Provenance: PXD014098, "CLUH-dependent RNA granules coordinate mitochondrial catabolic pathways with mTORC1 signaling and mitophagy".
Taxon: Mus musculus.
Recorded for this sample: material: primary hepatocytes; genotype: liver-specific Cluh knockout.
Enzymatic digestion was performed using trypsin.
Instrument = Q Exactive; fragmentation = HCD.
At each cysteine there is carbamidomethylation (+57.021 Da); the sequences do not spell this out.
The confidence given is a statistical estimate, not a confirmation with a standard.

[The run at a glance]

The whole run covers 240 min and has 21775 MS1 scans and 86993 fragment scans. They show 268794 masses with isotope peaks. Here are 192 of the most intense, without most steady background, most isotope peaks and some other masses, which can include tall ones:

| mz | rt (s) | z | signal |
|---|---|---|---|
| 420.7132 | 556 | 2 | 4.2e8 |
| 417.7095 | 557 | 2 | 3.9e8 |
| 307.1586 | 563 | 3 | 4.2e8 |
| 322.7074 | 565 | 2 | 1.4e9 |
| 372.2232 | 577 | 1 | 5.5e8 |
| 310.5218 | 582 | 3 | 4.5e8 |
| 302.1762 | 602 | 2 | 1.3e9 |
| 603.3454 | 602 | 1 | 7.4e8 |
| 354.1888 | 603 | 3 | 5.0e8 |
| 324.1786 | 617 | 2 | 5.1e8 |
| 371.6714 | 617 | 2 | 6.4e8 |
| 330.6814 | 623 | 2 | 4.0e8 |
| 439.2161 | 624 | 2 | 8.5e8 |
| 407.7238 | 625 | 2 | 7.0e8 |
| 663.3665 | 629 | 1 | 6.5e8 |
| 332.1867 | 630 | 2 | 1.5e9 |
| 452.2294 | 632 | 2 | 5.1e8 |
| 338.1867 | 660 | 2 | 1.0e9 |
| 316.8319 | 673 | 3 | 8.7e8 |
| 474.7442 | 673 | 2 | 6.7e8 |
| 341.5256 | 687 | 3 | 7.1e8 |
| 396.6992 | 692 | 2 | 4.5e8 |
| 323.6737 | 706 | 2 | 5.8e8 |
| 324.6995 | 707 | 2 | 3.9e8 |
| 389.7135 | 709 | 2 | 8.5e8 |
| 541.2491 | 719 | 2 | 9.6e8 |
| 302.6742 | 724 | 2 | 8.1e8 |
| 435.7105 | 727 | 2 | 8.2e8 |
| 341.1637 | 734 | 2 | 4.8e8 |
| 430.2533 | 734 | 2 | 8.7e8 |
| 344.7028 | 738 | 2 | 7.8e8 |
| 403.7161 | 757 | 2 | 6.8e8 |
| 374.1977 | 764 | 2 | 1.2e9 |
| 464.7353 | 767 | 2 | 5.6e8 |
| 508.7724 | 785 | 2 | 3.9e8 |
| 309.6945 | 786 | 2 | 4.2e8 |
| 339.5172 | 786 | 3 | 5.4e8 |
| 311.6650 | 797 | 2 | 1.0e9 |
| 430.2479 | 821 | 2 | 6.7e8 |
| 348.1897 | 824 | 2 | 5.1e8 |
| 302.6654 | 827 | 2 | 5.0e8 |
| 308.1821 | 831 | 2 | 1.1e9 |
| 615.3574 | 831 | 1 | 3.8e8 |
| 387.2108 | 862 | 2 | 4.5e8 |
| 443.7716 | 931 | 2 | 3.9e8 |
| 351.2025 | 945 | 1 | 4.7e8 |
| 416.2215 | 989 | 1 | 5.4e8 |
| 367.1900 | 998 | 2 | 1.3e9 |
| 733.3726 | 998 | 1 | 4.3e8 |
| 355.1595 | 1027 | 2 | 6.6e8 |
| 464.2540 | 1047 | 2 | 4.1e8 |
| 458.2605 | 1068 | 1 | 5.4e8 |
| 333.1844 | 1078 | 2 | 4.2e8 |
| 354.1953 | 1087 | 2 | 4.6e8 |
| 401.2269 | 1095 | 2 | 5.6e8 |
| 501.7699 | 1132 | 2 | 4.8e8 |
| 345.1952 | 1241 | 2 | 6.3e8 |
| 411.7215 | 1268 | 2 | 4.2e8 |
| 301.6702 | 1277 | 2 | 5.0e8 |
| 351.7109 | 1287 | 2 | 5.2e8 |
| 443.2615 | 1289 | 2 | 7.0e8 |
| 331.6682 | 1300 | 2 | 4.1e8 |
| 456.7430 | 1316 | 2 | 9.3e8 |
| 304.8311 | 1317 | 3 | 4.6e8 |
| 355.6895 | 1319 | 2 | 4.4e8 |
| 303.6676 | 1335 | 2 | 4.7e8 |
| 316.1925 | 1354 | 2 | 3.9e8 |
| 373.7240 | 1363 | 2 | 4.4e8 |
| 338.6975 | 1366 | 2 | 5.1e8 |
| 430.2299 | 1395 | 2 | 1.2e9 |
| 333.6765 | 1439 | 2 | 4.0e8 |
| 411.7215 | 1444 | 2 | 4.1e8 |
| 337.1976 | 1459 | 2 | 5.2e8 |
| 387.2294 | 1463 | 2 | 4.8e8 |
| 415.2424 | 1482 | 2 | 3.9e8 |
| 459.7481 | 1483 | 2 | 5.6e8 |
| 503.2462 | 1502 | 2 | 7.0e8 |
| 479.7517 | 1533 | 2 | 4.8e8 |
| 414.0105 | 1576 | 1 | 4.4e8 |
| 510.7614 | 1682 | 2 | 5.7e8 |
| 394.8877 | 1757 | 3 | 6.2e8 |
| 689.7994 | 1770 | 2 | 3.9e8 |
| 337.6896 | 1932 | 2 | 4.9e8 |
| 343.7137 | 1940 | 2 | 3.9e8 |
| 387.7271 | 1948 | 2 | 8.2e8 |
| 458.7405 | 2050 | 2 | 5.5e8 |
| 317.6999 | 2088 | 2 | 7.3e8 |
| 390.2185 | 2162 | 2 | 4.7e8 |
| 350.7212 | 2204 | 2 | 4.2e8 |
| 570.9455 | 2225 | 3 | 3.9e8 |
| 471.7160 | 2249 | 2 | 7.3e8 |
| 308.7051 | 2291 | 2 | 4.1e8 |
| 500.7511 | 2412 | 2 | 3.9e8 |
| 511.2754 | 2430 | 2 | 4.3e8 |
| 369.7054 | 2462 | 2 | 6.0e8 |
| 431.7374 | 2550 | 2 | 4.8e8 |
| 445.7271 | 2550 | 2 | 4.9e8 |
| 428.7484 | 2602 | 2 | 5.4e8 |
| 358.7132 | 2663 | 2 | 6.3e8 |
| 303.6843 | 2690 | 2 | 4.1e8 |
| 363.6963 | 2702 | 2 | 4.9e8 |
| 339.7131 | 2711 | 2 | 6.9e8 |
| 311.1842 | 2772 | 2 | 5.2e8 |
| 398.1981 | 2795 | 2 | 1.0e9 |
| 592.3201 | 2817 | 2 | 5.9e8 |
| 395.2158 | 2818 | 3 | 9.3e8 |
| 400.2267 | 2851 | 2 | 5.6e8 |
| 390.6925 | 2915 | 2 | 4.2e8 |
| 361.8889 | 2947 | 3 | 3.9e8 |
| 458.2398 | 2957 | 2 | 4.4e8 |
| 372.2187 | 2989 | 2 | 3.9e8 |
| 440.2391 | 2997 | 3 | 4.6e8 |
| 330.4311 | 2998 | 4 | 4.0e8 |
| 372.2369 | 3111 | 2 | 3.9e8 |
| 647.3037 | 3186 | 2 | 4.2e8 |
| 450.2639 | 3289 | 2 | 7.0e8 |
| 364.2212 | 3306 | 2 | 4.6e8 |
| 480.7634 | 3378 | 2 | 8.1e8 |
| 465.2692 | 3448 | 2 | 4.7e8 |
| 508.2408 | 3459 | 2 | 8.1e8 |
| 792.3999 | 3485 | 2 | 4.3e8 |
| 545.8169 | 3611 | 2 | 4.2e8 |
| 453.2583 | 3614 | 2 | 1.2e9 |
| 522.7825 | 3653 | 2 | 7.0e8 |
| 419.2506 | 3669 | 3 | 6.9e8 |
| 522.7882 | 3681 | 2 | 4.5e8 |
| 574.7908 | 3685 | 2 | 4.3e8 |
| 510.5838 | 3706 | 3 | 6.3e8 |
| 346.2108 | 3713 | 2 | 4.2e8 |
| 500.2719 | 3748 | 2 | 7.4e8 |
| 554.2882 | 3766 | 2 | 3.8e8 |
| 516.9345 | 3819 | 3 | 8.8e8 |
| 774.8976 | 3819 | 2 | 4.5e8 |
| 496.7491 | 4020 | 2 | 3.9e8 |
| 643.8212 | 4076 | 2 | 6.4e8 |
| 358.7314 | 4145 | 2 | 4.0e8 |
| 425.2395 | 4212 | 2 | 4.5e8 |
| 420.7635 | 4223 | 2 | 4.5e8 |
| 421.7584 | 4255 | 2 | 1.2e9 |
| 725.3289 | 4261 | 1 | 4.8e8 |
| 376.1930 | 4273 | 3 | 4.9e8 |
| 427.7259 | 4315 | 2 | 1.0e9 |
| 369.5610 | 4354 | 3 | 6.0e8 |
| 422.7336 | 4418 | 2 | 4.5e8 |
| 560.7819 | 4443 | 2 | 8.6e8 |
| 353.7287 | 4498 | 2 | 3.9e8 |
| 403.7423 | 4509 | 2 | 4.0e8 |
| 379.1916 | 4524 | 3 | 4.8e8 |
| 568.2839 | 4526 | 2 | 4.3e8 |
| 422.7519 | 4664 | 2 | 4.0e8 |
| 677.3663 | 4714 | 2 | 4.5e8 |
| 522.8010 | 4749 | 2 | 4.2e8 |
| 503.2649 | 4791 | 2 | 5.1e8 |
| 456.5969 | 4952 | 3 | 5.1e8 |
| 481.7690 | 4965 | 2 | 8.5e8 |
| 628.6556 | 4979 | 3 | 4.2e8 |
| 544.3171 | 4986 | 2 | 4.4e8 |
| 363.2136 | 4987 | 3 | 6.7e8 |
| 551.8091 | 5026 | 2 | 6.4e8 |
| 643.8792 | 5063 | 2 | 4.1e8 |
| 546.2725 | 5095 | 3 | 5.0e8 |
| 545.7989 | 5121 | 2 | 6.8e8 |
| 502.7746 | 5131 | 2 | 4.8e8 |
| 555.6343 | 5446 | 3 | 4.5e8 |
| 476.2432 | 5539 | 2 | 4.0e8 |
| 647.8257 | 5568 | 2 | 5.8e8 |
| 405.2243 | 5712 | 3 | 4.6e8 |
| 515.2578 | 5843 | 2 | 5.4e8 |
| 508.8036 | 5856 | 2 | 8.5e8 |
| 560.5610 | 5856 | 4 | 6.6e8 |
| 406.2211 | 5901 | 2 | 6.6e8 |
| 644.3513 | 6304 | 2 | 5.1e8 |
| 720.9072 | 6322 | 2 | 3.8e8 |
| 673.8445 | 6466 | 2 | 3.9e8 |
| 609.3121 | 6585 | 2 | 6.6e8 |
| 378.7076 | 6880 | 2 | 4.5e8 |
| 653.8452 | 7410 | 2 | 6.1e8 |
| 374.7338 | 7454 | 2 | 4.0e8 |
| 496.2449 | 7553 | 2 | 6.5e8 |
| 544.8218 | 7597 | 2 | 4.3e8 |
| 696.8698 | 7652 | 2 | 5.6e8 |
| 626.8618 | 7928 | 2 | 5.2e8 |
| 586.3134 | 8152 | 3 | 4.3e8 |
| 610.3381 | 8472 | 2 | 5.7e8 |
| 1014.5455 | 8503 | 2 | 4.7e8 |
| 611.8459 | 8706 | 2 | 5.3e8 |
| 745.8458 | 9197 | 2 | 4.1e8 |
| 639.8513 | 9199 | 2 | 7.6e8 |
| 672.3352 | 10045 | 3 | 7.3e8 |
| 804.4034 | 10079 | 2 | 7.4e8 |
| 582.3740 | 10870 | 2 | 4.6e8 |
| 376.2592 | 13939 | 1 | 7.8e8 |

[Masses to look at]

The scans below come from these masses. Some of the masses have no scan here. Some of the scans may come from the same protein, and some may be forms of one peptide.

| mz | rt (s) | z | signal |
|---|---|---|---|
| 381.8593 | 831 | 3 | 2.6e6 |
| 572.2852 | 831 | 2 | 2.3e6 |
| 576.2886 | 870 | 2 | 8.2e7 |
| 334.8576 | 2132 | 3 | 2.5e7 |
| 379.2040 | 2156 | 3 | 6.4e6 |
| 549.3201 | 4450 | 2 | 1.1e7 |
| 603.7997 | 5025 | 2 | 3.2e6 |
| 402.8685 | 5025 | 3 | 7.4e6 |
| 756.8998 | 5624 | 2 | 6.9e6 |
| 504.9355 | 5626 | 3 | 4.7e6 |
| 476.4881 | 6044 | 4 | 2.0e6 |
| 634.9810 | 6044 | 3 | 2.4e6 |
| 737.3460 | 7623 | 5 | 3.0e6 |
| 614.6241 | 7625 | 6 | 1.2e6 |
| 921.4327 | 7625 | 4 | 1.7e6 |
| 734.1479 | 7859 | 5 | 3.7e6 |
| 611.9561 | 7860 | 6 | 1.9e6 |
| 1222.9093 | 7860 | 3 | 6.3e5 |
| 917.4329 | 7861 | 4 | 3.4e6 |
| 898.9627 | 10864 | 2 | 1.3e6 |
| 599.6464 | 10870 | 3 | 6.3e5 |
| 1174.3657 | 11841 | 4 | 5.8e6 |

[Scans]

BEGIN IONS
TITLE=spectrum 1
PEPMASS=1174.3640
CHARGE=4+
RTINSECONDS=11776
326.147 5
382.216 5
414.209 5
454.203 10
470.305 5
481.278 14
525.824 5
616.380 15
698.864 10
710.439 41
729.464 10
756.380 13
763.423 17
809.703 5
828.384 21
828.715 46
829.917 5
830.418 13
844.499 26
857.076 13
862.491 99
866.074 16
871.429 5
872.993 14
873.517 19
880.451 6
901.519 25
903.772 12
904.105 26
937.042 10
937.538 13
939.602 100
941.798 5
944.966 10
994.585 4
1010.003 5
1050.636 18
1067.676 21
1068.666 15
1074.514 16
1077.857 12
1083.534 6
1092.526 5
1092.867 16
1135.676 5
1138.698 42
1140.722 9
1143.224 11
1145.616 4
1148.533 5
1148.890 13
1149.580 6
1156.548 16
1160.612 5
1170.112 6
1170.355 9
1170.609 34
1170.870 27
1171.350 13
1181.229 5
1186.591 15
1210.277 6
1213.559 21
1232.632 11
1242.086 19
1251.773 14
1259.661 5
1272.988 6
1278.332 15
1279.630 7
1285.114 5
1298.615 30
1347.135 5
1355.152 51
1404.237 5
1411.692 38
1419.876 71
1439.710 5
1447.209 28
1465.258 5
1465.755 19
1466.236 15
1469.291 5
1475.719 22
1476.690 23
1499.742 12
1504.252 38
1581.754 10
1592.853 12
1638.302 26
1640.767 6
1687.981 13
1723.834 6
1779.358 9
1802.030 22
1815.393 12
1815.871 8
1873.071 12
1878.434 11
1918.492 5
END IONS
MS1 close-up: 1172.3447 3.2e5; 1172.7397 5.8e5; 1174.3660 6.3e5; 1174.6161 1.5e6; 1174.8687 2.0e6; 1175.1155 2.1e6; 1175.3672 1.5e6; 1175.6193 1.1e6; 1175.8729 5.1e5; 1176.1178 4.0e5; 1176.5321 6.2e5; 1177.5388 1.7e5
Sequence: unknown

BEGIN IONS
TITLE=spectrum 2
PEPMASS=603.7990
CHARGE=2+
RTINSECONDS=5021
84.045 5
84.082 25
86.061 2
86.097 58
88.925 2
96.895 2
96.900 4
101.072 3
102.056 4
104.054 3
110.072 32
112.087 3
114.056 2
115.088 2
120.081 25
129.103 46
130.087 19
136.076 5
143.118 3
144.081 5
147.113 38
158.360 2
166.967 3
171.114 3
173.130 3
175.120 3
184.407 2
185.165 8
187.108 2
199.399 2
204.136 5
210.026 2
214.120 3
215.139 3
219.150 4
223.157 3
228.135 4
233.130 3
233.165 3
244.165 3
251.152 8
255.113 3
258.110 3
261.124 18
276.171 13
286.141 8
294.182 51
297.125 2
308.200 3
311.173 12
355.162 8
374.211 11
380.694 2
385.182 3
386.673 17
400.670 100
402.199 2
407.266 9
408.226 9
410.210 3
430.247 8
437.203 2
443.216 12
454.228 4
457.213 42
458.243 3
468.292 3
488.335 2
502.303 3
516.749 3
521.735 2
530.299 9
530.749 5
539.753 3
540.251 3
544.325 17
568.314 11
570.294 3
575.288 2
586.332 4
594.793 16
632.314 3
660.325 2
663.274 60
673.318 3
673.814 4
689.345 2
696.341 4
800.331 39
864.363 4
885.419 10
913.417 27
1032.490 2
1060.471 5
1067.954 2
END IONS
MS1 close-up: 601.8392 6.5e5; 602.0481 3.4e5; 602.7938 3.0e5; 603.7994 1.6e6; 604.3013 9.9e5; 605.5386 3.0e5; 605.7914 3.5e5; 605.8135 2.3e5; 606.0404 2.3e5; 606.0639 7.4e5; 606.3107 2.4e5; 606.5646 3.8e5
Sequence: [Acetyl]-ARDYDHLFK, highly likely, 95%
Source protein: Ras-related protein Rab-35 (Rab35, Q6PHN9)
Peak assignments:
  84.082 immonium K-NH3
  86.061 a1
  86.097 immonium L/I
  110.072 immonium H
  112.087 immonium R-NH3
  114.056 b1
  120.081 immonium F
  129.103 y1-H2O
  130.087 y1-NH3
  136.076 immonium Y
  147.113 y1
  223.157 HL-CO internal
  251.152 HL internal
  276.171 y2-H2O
  294.182 y2
  385.182 b3
  400.670 b6^2
  407.266 y3
  457.213 b7^2
  530.749 b8^2
  544.325 y4
  594.793 precursor-H2O^2
  663.274 b5
  800.331 b6
  885.419 a7
  913.417 b7

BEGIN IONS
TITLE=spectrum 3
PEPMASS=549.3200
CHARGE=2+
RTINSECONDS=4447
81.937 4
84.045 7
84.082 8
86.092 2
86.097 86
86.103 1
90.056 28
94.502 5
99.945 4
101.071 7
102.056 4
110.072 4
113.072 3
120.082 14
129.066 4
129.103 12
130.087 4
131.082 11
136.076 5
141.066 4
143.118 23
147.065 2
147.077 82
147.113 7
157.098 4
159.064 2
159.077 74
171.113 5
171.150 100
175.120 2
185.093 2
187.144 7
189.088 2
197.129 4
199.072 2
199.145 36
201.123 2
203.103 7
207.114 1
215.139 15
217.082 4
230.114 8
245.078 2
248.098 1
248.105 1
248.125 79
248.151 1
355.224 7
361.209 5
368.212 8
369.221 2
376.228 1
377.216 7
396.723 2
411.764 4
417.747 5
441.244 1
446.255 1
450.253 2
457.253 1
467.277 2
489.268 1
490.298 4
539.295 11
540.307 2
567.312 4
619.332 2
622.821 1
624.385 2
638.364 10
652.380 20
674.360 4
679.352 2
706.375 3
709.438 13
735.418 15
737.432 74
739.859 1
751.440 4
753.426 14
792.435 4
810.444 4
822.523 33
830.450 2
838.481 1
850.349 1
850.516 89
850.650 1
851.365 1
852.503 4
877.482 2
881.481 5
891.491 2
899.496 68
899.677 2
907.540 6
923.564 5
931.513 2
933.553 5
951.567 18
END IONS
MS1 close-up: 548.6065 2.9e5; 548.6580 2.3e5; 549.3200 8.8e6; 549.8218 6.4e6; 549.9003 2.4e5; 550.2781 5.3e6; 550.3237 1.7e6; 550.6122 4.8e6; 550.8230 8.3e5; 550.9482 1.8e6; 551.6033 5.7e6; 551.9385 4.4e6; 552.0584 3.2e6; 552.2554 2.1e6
Sequence: VVPRDAVITGA, almost certain, 99%
Source protein: Cytochrome P450 3A11 (Cyp3a11, Q64459) (or a close relative)
Peak assignments:
  86.097 immonium L/I
  90.056 y1
  129.066 y2-H2O
  131.082 TG-CO internal
  141.066 TG-H2O internal
  143.118 AV-CO internal
  147.077 y2
  159.077 TG internal
  171.113 AV internal
  171.150 a2
  187.144 IT-CO internal
  197.129 VP internal
  199.145 b2
  215.139 IT internal
  230.114 y3-H2O
  248.125 y3
  361.209 y4
  369.221 b7^2
  441.244 y9-H2O^2
  450.253 y9^2
  467.277 b9-H2O^2
  539.295 PRDAV internal
  638.364 b6
  652.380 PRDAVI internal
  709.438 a7
  737.432 b7
  822.523 a8
  850.516 b8
  881.481 y9-H2O
  899.496 y9
  923.564 a9
  933.553 b9-H2O
  951.567 b9

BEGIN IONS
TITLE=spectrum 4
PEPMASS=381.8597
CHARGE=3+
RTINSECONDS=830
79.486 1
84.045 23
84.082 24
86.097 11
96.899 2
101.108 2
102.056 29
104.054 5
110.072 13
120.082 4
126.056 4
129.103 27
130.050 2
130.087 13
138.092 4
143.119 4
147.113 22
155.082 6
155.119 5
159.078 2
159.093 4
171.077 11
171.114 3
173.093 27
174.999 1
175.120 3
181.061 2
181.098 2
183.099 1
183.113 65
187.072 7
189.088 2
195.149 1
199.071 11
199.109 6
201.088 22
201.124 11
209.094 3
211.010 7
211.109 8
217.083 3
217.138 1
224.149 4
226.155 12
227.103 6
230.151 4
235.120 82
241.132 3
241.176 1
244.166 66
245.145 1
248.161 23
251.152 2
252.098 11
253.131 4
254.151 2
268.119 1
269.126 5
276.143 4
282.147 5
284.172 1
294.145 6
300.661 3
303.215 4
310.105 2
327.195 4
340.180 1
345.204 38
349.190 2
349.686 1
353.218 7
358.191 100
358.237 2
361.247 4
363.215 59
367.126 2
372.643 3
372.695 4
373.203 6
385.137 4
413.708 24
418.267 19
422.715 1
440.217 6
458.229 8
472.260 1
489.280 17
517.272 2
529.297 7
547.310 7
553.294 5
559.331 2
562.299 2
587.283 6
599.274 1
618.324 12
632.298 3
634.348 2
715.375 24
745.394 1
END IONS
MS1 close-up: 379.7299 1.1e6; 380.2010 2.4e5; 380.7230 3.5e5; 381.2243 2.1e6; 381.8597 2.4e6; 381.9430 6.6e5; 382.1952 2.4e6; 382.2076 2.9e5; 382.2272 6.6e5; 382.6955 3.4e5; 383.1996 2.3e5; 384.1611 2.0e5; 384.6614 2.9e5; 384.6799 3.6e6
Sequence: EVAEPEGERK, almost certain, 99%
Source protein: SWI/SNF complex subunit SMARCC2 (Smarcc2, Q6PDG5)
Peak assignments:
  84.045 immonium E-H2O
  84.082 immonium K-NH3
  101.108 immonium K
  102.056 a1
  129.103 y1-H2O
  130.087 y1-NH3
  147.113 y1
  201.124 a2
  211.109 b2-H2O
  245.145 y4^2
  282.147 b3-H2O
  300.661 y5-H2O^2
  303.215 y2
  349.190 y6-H2O^2
  358.191 y6^2
  413.708 y7-H2O^2
  422.715 y7^2
  458.229 y8^2
  489.280 y4
  618.324 y5
  715.375 y6

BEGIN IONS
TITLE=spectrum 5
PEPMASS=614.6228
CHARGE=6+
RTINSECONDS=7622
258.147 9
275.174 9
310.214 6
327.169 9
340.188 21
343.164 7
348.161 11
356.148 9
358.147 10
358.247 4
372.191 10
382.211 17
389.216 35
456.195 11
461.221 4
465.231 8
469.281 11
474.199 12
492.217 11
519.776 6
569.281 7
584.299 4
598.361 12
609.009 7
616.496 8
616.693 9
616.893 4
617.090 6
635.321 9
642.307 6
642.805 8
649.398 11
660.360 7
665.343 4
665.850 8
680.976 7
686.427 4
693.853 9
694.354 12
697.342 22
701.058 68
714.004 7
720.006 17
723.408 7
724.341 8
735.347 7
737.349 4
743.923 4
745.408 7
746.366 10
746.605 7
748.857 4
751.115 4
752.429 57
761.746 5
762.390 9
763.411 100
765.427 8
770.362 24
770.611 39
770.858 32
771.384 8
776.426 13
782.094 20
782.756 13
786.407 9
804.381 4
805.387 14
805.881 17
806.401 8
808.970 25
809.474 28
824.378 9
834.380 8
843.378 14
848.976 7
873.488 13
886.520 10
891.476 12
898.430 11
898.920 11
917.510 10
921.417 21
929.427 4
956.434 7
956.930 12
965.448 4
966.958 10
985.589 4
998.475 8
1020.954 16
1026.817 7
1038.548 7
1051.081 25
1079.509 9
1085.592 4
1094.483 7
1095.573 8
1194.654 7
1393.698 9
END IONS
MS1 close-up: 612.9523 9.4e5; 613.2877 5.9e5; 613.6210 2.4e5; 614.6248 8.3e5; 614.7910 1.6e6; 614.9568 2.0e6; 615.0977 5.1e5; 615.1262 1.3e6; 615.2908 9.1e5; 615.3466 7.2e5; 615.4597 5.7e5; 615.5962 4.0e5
Sequence: GSTVM[Oxidation]IPSYALHHDPQHWSEPEEFQPERFSK, highly likely, 90%
Source protein: Cytochrome P450 3A11 (Cyp3a11, Q64459)
Peak assignments:
  327.169 b4-H2O
  348.161 TVM[Oxidation] internal
  356.148 EPE internal
  382.211 y6^2
  465.231 y11^3
  474.199 b5-H2O
  492.217 b5
  519.776 y8^2
  584.299 y9^2
  697.342 y11^2
  720.006 y17^3
  737.349 precursor^5
  745.408 y6-H2O
  763.411 y6
  771.384 b8-H2O
  805.387 y13^2
  891.476 y7
  898.430 y14^2
  965.448 y23^3
  966.958 y15^2
  1026.817 y25^3
  1038.548 y8
  1079.509 y17^2
  1393.698 y11

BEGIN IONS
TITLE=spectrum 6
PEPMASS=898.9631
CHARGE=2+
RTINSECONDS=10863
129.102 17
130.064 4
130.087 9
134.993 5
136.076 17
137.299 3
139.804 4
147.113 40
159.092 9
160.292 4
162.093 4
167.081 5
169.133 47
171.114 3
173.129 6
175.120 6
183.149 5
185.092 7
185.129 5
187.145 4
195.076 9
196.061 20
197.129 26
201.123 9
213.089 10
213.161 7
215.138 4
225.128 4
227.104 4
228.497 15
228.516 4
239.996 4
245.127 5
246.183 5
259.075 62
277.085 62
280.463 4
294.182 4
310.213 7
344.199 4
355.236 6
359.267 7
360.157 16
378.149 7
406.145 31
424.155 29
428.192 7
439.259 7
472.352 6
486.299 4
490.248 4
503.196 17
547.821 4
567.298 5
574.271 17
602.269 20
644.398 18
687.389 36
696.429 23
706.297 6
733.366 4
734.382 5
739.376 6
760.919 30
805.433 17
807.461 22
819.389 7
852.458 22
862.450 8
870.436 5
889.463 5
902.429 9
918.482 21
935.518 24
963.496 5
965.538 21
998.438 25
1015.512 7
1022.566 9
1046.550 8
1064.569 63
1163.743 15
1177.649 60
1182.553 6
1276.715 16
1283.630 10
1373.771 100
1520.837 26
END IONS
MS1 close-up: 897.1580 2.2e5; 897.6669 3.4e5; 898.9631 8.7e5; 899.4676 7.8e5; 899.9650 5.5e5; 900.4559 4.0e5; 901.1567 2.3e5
Sequence: EM[Oxidation]FPVIEQYGDILVK, almost certain, 99%
Source protein: Cytochrome P450 3A11 (Cyp3a11, Q64459) (or a close relative)
Peak assignments:
  129.102 y1-H2O
  130.087 y1-NH3
  136.076 immonium Y
  147.113 y1
  169.133 PV-CO internal
  197.129 PV internal
  213.089 b2-CH4SO
  213.161 VI internal
  245.127 FP internal
  246.183 y2
  259.075 b2-H2O
  277.085 b2
  310.213 PVI internal
  344.199 FPV internal
  359.267 y3
  360.157 b3-CH4SO
  406.145 b3-H2O
  424.155 b3
  439.259 PVIE internal
  472.352 y4
  503.196 b4-H2O
  602.269 b5-H2O
  644.398 y6
  687.389 y12^2
  733.366 b6
  760.919 y13^2
  807.461 y7
  918.482 y8-NH3
  935.518 y8
  1046.550 y9-H2O
  1064.569 y9
  1177.649 y10
  1276.715 y11
  1373.771 y12
  1520.837 y13

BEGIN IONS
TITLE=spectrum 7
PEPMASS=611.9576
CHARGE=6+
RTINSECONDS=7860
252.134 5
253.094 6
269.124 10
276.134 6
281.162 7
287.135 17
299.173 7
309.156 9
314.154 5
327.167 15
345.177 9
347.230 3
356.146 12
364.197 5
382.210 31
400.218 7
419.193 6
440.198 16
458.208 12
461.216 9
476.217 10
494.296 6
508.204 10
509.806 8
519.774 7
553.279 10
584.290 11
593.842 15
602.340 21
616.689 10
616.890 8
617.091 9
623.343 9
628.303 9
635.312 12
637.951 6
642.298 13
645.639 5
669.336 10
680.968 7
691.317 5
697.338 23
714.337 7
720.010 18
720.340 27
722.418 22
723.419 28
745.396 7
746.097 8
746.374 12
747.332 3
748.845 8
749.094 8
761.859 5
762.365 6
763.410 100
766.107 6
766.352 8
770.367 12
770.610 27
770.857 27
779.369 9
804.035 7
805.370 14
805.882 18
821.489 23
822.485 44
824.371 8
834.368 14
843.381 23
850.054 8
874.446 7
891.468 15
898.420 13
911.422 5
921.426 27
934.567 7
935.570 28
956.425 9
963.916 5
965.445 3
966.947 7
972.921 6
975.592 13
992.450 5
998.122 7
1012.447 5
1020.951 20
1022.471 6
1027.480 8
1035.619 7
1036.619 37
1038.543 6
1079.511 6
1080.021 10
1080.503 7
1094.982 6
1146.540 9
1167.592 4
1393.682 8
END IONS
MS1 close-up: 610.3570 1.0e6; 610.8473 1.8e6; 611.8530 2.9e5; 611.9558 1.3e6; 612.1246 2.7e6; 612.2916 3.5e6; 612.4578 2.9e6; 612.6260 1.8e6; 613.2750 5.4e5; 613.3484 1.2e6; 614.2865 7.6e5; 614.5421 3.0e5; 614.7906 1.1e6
Compared with scan 5, the neutral mass is about 15.99 Da lighter. Recurring here: scan 5's y11, y11^2, y13^2, y14^2, y15^2, y17^2, y17^3 and y23^3. Moved by the same mass: scan 5's b5 to 476.217.
Sequence: GSTVMIPSYALHHDPQHWSEPEEFQPERFSK, highly likely, 90%
Source protein: Cytochrome P450 3A11 (Cyp3a11, Q64459)
Peak assignments:
  327.167 b4-H2O
  345.177 b4
  356.146 EPE internal
  382.210 y6^2
  419.193 STVM internal
  458.208 b5-H2O
  476.217 b5
  519.774 y8^2
  584.290 y9^2
  669.336 PSYALH internal
  697.338 y11^2
  720.010 y17^3
  720.340 y17^3 isotope
  745.396 y6-H2O
  746.374 y6-NH3
  761.859 y12^2
  762.365 y12^2 isotope
  763.410 y6
  804.035 y19^3
  805.370 y13^2
  874.446 y7-NH3
  891.468 y7
  898.420 y14^2
  965.445 y23^3
  966.947 y15^2
  1022.471 y16-NH3^2
  1038.543 y8
  1079.511 y17^2
  1080.021 y17^2 isotope
  1167.592 y9
  1393.682 y11

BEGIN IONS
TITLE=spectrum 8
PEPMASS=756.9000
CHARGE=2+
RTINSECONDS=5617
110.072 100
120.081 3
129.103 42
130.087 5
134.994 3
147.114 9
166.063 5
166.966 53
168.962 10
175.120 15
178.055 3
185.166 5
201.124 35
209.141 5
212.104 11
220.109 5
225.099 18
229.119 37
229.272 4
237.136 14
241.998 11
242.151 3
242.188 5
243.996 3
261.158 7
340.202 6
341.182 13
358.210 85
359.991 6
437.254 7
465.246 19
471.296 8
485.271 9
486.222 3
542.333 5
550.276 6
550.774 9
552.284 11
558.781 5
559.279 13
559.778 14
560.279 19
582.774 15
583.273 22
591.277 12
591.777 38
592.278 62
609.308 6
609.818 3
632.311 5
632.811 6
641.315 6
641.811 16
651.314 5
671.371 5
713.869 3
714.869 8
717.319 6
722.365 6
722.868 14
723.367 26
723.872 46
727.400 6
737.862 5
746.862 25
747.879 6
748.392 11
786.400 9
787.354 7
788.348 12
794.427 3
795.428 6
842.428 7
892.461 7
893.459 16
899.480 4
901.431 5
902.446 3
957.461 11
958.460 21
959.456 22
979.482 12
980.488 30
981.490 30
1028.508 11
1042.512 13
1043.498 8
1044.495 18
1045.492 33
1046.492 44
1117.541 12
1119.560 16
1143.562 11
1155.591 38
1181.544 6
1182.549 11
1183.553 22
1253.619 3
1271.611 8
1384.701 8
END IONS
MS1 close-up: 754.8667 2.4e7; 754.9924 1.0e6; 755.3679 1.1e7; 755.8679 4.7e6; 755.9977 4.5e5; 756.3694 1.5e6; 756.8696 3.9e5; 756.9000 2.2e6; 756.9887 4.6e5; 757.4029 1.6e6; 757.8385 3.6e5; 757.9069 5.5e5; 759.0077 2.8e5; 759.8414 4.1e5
Sequence: KLQDEIDEALPNK, almost certain, 99%
Source protein: Cytochrome P450 3A11 (Cyp3a11, Q64459)
Peak assignments:
  129.103 y1-H2O
  130.087 y1-NH3
  147.114 y1
  242.188 b2
  261.158 y2
  340.202 y3-H2O
  341.182 y3-NH3
  358.210 y3
  471.296 y4
  485.271 b4
  542.333 y5
  671.371 y6
  727.400 b6
  747.879 precursor-H2O^2
  748.392 precursor-NH3^2
  786.400 y7
  842.428 b7
  899.480 y8
  1028.508 y9
  1042.512 b9
  1143.562 y10
  1155.591 b10
  1253.619 y11-H2O
  1271.611 y11
  1384.701 y12

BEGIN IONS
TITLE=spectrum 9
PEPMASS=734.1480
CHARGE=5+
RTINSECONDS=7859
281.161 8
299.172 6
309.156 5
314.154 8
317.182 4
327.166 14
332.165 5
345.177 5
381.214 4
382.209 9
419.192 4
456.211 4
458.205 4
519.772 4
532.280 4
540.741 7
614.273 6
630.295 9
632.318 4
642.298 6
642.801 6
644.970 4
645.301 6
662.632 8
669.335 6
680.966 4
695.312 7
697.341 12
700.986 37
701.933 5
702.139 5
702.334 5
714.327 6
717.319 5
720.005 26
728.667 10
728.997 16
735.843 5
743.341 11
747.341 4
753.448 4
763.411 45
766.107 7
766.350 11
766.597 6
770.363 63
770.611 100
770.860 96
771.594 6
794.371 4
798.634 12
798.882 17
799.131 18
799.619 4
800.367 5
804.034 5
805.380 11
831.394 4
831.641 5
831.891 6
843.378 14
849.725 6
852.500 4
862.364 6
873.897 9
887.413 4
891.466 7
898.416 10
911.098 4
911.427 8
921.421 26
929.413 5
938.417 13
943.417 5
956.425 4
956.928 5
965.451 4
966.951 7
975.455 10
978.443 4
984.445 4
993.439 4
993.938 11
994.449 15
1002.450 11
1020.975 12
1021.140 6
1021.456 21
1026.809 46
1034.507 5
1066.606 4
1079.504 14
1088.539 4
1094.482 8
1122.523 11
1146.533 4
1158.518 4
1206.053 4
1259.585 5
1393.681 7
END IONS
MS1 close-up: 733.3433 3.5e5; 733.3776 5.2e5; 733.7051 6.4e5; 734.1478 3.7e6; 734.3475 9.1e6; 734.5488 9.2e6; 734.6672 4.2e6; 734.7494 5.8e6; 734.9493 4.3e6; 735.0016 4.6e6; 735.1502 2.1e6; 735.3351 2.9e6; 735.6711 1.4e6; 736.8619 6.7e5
The same neutral mass as scan 7, in a different charge state and at about the same time. The peaks in common include that scan's y11^2, y13^2, y14^2, y15^2, y17^2, y17^3, y19^3 and y23^3.
Sequence: GSTVMIPSYALHHDPQHWSEPEEFQPERFSK, almost certain, 99%
Source protein: Cytochrome P450 3A11 (Cyp3a11, Q64459)
Peak assignments:
  314.154 TVM-H2O internal
  317.182 a4
  327.166 b4-H2O
  332.165 TVM internal
  345.177 b4
  381.214 y3
  382.209 y6^2
  419.192 PSYA internal
  458.205 b5-H2O
  519.772 y8^2
  532.280 PSYAL internal
  644.970 y15^3
  645.301 y15^3 isotope
  669.335 PSYALH internal
  697.341 y11^2
  720.005 y17^3
  763.411 y6
  804.034 y19^3
  805.380 y13^2
  849.725 y20^3
  887.413 y21^3
  891.466 y7
  898.416 y14^2
  911.098 y22^3
  911.427 y22^3 isotope
  965.451 y23^3
  966.951 y15^2
  994.449 y24^3
  1020.975 b18-NH3^2
  1026.809 y25^3
  1079.504 y17^2
  1393.681 y11
Probable second peptide in the scan: TPQEFNPEHFLDDNHSFK, charge 3, m/z 734.67; its peaks: b4 456.211, y5 632.318, b6 717.319, y6 747.341, y7 862.364, b8 943.417, y8 975.455, y9 1122.523, y10 1259.585

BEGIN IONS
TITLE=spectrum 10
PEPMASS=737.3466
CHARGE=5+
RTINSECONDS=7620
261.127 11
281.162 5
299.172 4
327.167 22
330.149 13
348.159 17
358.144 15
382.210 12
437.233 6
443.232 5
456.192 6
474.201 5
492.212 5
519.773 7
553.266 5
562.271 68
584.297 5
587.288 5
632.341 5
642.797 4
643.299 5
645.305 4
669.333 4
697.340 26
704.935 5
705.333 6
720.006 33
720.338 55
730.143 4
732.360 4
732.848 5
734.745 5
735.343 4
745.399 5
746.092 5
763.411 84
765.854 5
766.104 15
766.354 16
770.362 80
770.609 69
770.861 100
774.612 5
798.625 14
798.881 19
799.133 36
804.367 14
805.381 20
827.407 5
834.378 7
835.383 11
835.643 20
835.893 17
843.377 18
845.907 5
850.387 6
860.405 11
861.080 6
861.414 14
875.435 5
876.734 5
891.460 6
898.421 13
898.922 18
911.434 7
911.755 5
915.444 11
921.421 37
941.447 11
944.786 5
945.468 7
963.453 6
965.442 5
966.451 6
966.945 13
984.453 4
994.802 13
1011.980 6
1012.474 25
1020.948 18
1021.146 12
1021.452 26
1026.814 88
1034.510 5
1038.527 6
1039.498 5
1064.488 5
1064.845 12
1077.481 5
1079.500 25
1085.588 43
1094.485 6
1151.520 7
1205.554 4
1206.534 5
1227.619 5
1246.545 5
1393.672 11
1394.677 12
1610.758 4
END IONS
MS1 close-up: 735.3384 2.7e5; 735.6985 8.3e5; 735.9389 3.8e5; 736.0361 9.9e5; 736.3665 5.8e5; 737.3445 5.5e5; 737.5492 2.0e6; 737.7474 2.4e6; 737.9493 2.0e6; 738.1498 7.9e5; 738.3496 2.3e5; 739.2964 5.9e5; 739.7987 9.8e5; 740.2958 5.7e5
Same neutral mass as scan 5, at another charge and at about the same time. Shared peaks include that scan's y11^2, y13^2, y14^2, y15^2, y17^2, y17^3, y23^3 and y25^3.
Sequence: GSTVM[Oxidation]IPSYALHHDPQHWSEPEEFQPERFSK, highly likely, 90%
Source protein: Cytochrome P450 3A11 (Cyp3a11, Q64459)
Peak assignments:
  327.167 b4-H2O
  330.149 TVM[Oxidation]-H2O internal
  348.159 TVM[Oxidation] internal
  382.210 y6^2
  437.233 y7-H2O^2
  474.201 b5-H2O
  492.212 b5
  519.773 y8^2
  584.297 y9^2
  587.288 b6-H2O
  669.333 PSYALH internal
  697.340 y11^2
  720.006 y17^3
  720.338 y17^3 isotope
  745.399 y6-H2O
  763.411 y6
  805.381 y13^2
  891.460 y7
  898.421 y14^2
  898.922 y14^2 isotope
  965.442 y23^3
  966.945 y15^2
  1026.814 y25^3
  1038.527 y8
  1064.488 y26^3
  1079.500 y17^2
  1205.554 y19^2
  1393.672 y11
  1394.677 y11 isotope

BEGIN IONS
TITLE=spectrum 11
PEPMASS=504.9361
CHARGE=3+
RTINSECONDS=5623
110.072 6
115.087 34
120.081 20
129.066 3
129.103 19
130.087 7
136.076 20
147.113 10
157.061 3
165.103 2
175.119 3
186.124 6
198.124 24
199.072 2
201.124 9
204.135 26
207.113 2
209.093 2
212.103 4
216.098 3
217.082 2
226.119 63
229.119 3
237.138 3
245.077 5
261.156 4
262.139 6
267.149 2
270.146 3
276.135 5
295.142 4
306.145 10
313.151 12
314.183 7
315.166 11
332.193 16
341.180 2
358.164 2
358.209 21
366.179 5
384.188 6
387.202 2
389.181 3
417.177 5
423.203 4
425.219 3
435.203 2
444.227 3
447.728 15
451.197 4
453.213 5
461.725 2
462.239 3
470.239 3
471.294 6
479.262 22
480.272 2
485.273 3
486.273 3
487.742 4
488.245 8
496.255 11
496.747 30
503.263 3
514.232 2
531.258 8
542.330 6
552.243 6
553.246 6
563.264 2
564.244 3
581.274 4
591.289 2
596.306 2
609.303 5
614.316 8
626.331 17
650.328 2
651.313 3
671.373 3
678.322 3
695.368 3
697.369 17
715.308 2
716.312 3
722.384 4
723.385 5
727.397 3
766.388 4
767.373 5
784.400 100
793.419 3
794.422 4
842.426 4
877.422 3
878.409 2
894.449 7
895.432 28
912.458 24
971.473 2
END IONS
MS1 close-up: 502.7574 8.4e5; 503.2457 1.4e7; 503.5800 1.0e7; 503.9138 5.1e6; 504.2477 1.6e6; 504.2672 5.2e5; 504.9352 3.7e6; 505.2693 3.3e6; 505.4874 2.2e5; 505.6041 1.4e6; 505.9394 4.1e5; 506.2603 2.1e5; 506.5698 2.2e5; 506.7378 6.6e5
The same neutral mass as scan 8, at another charge and at about the same time. Shared peaks include scan 8's b6, b7, y1, y2, y3, y4, y5 and y6.
Sequence: KLQDEIDEALPNK, highly likely, 90%
Source protein: Cytochrome P450 3A11 (Cyp3a11, Q64459)
Peak assignments:
  129.103 y1-H2O
  130.087 y1-NH3
  147.113 y1
  261.156 y2
  341.180 y3-NH3
  358.209 y3
  462.239 y12^3
  471.294 y4
  485.273 b4
  542.330 y5
  596.306 b5-H2O
  614.316 b5
  671.373 y6
  727.397 b6
  842.426 b7
  971.473 b8

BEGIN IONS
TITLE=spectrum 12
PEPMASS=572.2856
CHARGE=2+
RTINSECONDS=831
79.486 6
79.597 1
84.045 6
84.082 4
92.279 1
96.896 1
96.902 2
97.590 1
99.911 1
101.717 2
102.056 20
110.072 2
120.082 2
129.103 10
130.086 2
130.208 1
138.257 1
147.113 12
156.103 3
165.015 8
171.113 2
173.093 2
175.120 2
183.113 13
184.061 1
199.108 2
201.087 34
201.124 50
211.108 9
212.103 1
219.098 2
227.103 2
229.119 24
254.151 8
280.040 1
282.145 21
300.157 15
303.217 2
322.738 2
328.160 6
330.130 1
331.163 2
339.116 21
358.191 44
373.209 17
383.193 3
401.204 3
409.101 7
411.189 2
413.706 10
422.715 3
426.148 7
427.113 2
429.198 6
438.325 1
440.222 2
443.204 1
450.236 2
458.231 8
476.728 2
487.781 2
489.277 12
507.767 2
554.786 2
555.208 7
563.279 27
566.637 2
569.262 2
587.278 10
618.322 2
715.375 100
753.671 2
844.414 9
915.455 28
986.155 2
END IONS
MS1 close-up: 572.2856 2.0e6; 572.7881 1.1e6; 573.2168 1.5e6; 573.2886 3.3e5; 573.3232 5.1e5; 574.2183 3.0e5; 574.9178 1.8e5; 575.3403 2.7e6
Same neutral mass as scan 4, at another charge and at about the same time. Recurring here: scan 4's y1, y2, y4, y5, y6, y6^2, y7^2 and y8^2.
Sequence: EVAEPEGERK, almost certain, 99%
Source protein: SWI/SNF complex subunit SMARCC2 (Smarcc2, Q6PDG5)
Peak assignments:
  84.045 immonium E-H2O
  84.082 immonium K-NH3
  102.056 a1
  129.103 y1-H2O
  130.086 y1-NH3
  147.113 y1
  171.113 VA internal
  173.093 AE-CO internal
  199.108 EP-CO internal
  201.087 AE internal
  201.124 a2
  211.108 b2-H2O
  227.103 EP internal
  229.119 b2
  282.145 b3-H2O
  300.157 b3
  303.217 y2
  358.191 y6^2
  401.204 a4
  411.189 b4-H2O
  413.706 y7-H2O^2
  422.715 y7^2
  429.198 b4
  458.231 y8^2
  489.277 y4
  507.767 y9^2
  563.279 precursor-H2O^2
  618.322 y5
  715.375 y6
  844.414 y7
  915.455 y8

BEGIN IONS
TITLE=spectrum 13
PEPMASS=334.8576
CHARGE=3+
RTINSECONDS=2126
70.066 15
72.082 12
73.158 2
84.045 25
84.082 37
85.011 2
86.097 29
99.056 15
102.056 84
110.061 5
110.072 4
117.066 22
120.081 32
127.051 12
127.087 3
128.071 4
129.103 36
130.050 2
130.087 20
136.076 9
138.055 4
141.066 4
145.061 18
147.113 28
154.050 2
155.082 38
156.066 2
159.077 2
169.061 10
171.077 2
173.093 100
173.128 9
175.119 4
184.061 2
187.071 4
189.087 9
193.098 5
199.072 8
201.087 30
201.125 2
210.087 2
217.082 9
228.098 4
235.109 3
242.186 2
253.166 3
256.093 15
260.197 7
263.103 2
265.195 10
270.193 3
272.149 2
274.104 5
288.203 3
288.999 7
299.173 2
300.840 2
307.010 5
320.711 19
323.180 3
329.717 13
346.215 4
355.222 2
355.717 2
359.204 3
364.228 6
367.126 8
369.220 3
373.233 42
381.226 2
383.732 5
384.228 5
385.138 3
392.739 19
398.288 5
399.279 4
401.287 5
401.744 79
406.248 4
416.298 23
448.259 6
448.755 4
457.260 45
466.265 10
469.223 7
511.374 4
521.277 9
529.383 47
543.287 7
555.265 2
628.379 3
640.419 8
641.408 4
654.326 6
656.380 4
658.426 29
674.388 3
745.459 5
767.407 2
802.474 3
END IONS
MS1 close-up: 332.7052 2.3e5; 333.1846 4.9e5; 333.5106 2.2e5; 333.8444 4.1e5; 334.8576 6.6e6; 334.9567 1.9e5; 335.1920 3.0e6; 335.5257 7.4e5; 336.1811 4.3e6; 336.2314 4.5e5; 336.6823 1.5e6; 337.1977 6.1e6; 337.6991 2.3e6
Sequence: AEEKERLK, more likely than not, 65%
Source protein: Bromodomain adjacent to zinc finger domain protein 2B (Baz2b, A2AUY4), if the peptide is right
Peak assignments:
  84.045 immonium E-H2O
  84.082 immonium K-NH3
  86.097 immonium L/I
  102.056 immonium E
  129.103 y1-H2O
  130.087 y1-NH3
  147.113 y1
  173.093 a2
  201.087 b2
  242.186 y2-H2O
  260.197 y2
  392.739 y6-H2O^2
  398.288 y3-H2O
  401.744 y6^2
  416.298 y3
  457.260 y7-H2O^2
  466.265 y7^2
  543.287 EKER internal
  802.474 y6

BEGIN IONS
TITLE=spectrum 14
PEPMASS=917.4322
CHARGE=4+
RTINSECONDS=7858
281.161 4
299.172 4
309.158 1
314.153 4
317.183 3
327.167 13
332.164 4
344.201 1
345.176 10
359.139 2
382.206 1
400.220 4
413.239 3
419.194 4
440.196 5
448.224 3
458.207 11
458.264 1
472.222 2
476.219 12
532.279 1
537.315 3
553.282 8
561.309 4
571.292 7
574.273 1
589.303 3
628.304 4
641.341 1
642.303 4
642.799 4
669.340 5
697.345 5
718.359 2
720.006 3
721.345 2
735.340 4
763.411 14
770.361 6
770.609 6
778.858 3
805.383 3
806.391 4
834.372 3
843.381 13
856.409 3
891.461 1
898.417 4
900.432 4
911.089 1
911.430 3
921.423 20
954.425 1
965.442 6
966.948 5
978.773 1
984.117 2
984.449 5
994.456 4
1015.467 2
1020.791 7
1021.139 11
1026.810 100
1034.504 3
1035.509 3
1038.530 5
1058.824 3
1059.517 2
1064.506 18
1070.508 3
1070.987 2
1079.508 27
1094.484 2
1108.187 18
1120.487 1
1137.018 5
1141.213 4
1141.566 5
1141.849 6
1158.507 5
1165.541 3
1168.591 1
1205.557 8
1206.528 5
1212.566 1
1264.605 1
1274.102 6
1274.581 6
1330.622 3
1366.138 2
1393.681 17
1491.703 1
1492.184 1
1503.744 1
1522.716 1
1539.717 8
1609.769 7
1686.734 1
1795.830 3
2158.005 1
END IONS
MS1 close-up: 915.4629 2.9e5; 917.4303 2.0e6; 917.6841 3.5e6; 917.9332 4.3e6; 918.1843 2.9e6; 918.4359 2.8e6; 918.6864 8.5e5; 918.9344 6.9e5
Same neutral mass as scan 7, in a different charge state and at about the same time. Recurring here: that scan's y11, y11^2, y13^2, y14^2, y15^2, y17^2, y17^3 and y23^3.
Sequence: GSTVMIPSYALHHDPQHWSEPEEFQPERFSK, almost certain, 99%
Source protein: Cytochrome P450 3A11 (Cyp3a11, Q64459)
Peak assignments:
  314.153 TVM-H2O internal
  317.183 a4
  327.167 b4-H2O
  332.164 TVM internal
  344.201 VMI internal
  345.176 b4
  382.206 y6^2
  419.194 STVM internal
  448.224 a5
  458.207 b5-H2O
  476.219 b5
  532.279 PSYAL internal
  537.315 y4
  561.309 a6
  571.292 b6-H2O
  589.303 b6
  669.340 PSYALH internal
  697.345 y11^2
  720.006 y17^3
  763.411 y6
  805.383 y13^2
  891.461 y7
  898.417 y14^2
  911.089 y22^3
  911.430 y22^3 isotope
  965.442 y23^3
  966.948 y15^2
  994.456 y24^3
  1026.810 y25^3
  1038.530 y8
  1064.506 y26^3
  1070.508 y17-H2O^2
  1070.987 y17-NH3^2
  1079.508 y17^2
  1108.187 y27^3
  1137.018 y18^2
  1141.213 y28^3
  1205.557 y19^2
  1330.622 y21^2
  1366.138 y22^2
  1393.681 y11
  1491.703 b14-H2O
  1492.184 b26-H2O^2
  1522.716 y12
  1539.717 y25^2
  1609.769 y13
  1795.830 y14
  2158.005 y17

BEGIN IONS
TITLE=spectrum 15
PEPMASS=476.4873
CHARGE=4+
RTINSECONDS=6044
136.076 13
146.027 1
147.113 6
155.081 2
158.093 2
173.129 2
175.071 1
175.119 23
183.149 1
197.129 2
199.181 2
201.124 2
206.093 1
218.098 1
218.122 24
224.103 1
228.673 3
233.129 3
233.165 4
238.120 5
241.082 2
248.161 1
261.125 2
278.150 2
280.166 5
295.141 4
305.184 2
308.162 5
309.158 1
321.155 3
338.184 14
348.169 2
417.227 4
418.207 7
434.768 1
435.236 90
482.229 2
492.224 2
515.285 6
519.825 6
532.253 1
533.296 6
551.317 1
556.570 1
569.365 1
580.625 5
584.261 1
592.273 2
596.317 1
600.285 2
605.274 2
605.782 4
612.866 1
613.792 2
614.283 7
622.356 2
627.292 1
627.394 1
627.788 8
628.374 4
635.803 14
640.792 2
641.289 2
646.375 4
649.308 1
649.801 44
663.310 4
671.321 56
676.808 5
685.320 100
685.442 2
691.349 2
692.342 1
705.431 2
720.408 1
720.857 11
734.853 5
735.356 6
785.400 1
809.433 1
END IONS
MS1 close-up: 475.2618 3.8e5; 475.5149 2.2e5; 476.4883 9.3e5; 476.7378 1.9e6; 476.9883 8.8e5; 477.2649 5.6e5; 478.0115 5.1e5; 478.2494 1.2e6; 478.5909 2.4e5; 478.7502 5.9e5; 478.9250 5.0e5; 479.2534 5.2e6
Sequence: YGRDWERYTAAVPYR, almost certain, 99%
Source protein: 7-dehydrocholesterol reductase (Dhcr7, O88455)
Peak assignments:
  136.076 immonium Y
  158.093 y1-NH3
  175.119 y1
  197.129 VP internal
  218.122 y3^2
  233.129 PY-CO internal
  261.125 PY internal
  321.155 y2-NH3
  338.184 y2
  417.227 y3-H2O
  418.207 y3-NH3
  435.236 y3
  482.229 b7^2
  492.224 b4
  580.625 y14^3
  605.274 b9-H2O^2
  614.283 b9^2
  640.792 b10-H2O^2
  641.289 b10-NH3^2
  649.801 b10^2
  676.808 b11-NH3^2
  685.320 b11^2
  734.853 b12^2
  735.356 b12^2 isotope

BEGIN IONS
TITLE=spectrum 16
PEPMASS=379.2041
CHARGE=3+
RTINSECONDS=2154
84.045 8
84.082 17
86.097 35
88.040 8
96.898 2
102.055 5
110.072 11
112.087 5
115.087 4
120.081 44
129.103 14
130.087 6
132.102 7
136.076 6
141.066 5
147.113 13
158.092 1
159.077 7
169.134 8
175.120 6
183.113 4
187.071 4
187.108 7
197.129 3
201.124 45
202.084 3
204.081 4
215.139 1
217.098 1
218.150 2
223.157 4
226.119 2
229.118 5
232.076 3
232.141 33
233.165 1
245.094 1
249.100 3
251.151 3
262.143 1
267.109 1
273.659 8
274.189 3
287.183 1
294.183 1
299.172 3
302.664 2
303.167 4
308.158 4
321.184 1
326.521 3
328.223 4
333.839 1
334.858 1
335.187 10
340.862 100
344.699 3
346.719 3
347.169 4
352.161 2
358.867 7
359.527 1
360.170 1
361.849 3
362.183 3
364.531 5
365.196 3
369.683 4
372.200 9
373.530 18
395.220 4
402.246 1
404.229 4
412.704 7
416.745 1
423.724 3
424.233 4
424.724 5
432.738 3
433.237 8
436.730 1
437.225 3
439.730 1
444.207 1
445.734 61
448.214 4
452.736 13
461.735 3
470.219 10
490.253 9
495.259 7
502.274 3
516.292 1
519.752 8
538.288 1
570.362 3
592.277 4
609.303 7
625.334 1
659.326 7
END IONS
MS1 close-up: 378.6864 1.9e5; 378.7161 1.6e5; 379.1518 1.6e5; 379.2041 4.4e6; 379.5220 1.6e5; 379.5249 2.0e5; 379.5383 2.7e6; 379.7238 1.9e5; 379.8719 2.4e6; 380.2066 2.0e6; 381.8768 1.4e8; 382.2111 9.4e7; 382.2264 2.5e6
Sequence: DLFRRTDGR, more likely than not, 75%
Source protein: 7-dehydrocholesterol reductase (Dhcr7, O88455), if the peptide is right
Peak assignments:
  86.097 immonium L/I
  88.040 a1
  112.087 immonium R-NH3
  120.081 immonium F
  158.092 y1-NH3
  175.120 y1
  201.124 a2
  229.118 b2
  232.141 y2
  302.664 y5^2
  303.167 y7^3
  340.862 y8^3
  344.699 b5^2
  347.169 y3
  372.200 y6-NH3^2
  373.530 precursor-NH3^3
  395.220 b6^2
  445.734 y7-NH3^2
  448.214 y4
  452.736 b7^2
  502.274 y8-NH3^2

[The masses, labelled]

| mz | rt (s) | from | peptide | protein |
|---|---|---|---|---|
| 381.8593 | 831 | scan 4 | EVAEPEGERK | Smarcc2 |
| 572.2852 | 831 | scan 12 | EVAEPEGERK | Smarcc2 |
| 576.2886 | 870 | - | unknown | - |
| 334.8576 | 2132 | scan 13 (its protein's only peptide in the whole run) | AEEKERLK (uncertain) | Baz2b, if the peptide is right (rests on one peptide) |
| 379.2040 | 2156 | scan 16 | DLFRRTDGR (uncertain) | Dhcr7, if the peptide is right |
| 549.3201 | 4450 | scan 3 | VVPRDAVITGA | Cyp3a11 (or a close relative) |
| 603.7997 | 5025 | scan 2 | [Acetyl]-ARDYDHLFK | Rab35 |
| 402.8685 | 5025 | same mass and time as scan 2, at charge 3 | [Acetyl]-ARDYDHLFK | Rab35 |
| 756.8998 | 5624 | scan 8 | KLQDEIDEALPNK | Cyp3a11 |
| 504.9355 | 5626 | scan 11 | KLQDEIDEALPNK | Cyp3a11 |
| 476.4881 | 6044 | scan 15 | YGRDWERYTAAVPYR | Dhcr7 |
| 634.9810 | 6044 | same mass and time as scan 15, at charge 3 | YGRDWERYTAAVPYR | Dhcr7 |
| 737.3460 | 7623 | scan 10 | GSTVM[Oxidation]IPSYALHHDPQHWSEPEEFQPERFSK | Cyp3a11 |
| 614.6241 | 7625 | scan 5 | GSTVM[Oxidation]IPSYALHHDPQHWSEPEEFQPERFSK | Cyp3a11 |
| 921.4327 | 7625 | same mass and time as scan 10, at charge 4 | GSTVM[Oxidation]IPSYALHHDPQHWSEPEEFQPERFSK | Cyp3a11 |
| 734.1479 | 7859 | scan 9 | GSTVMIPSYALHHDPQHWSEPEEFQPERFSK | Cyp3a11 |
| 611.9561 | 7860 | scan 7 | GSTVMIPSYALHHDPQHWSEPEEFQPERFSK | Cyp3a11 |
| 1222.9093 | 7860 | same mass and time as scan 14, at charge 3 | GSTVMIPSYALHHDPQHWSEPEEFQPERFSK | Cyp3a11 |
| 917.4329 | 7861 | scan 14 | GSTVMIPSYALHHDPQHWSEPEEFQPERFSK | Cyp3a11 |
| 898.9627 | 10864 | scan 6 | EM[Oxidation]FPVIEQYGDILVK | Cyp3a11 (or a close relative) |
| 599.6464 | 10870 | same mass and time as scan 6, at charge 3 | EM[Oxidation]FPVIEQYGDILVK | Cyp3a11 (or a close relative) |
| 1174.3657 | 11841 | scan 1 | unknown | - |

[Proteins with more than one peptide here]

- Scans 3, 5, 6, 7, 8, 9, 10, 11 and 14: 4 peptides of Cytochrome P450 3A11 (Cyp3a11, Q64459). These scans cover residues 144-158, 331-343, 392-422 and 494-504 of its 504 residues. 2 of the peptides could also come from a close relative.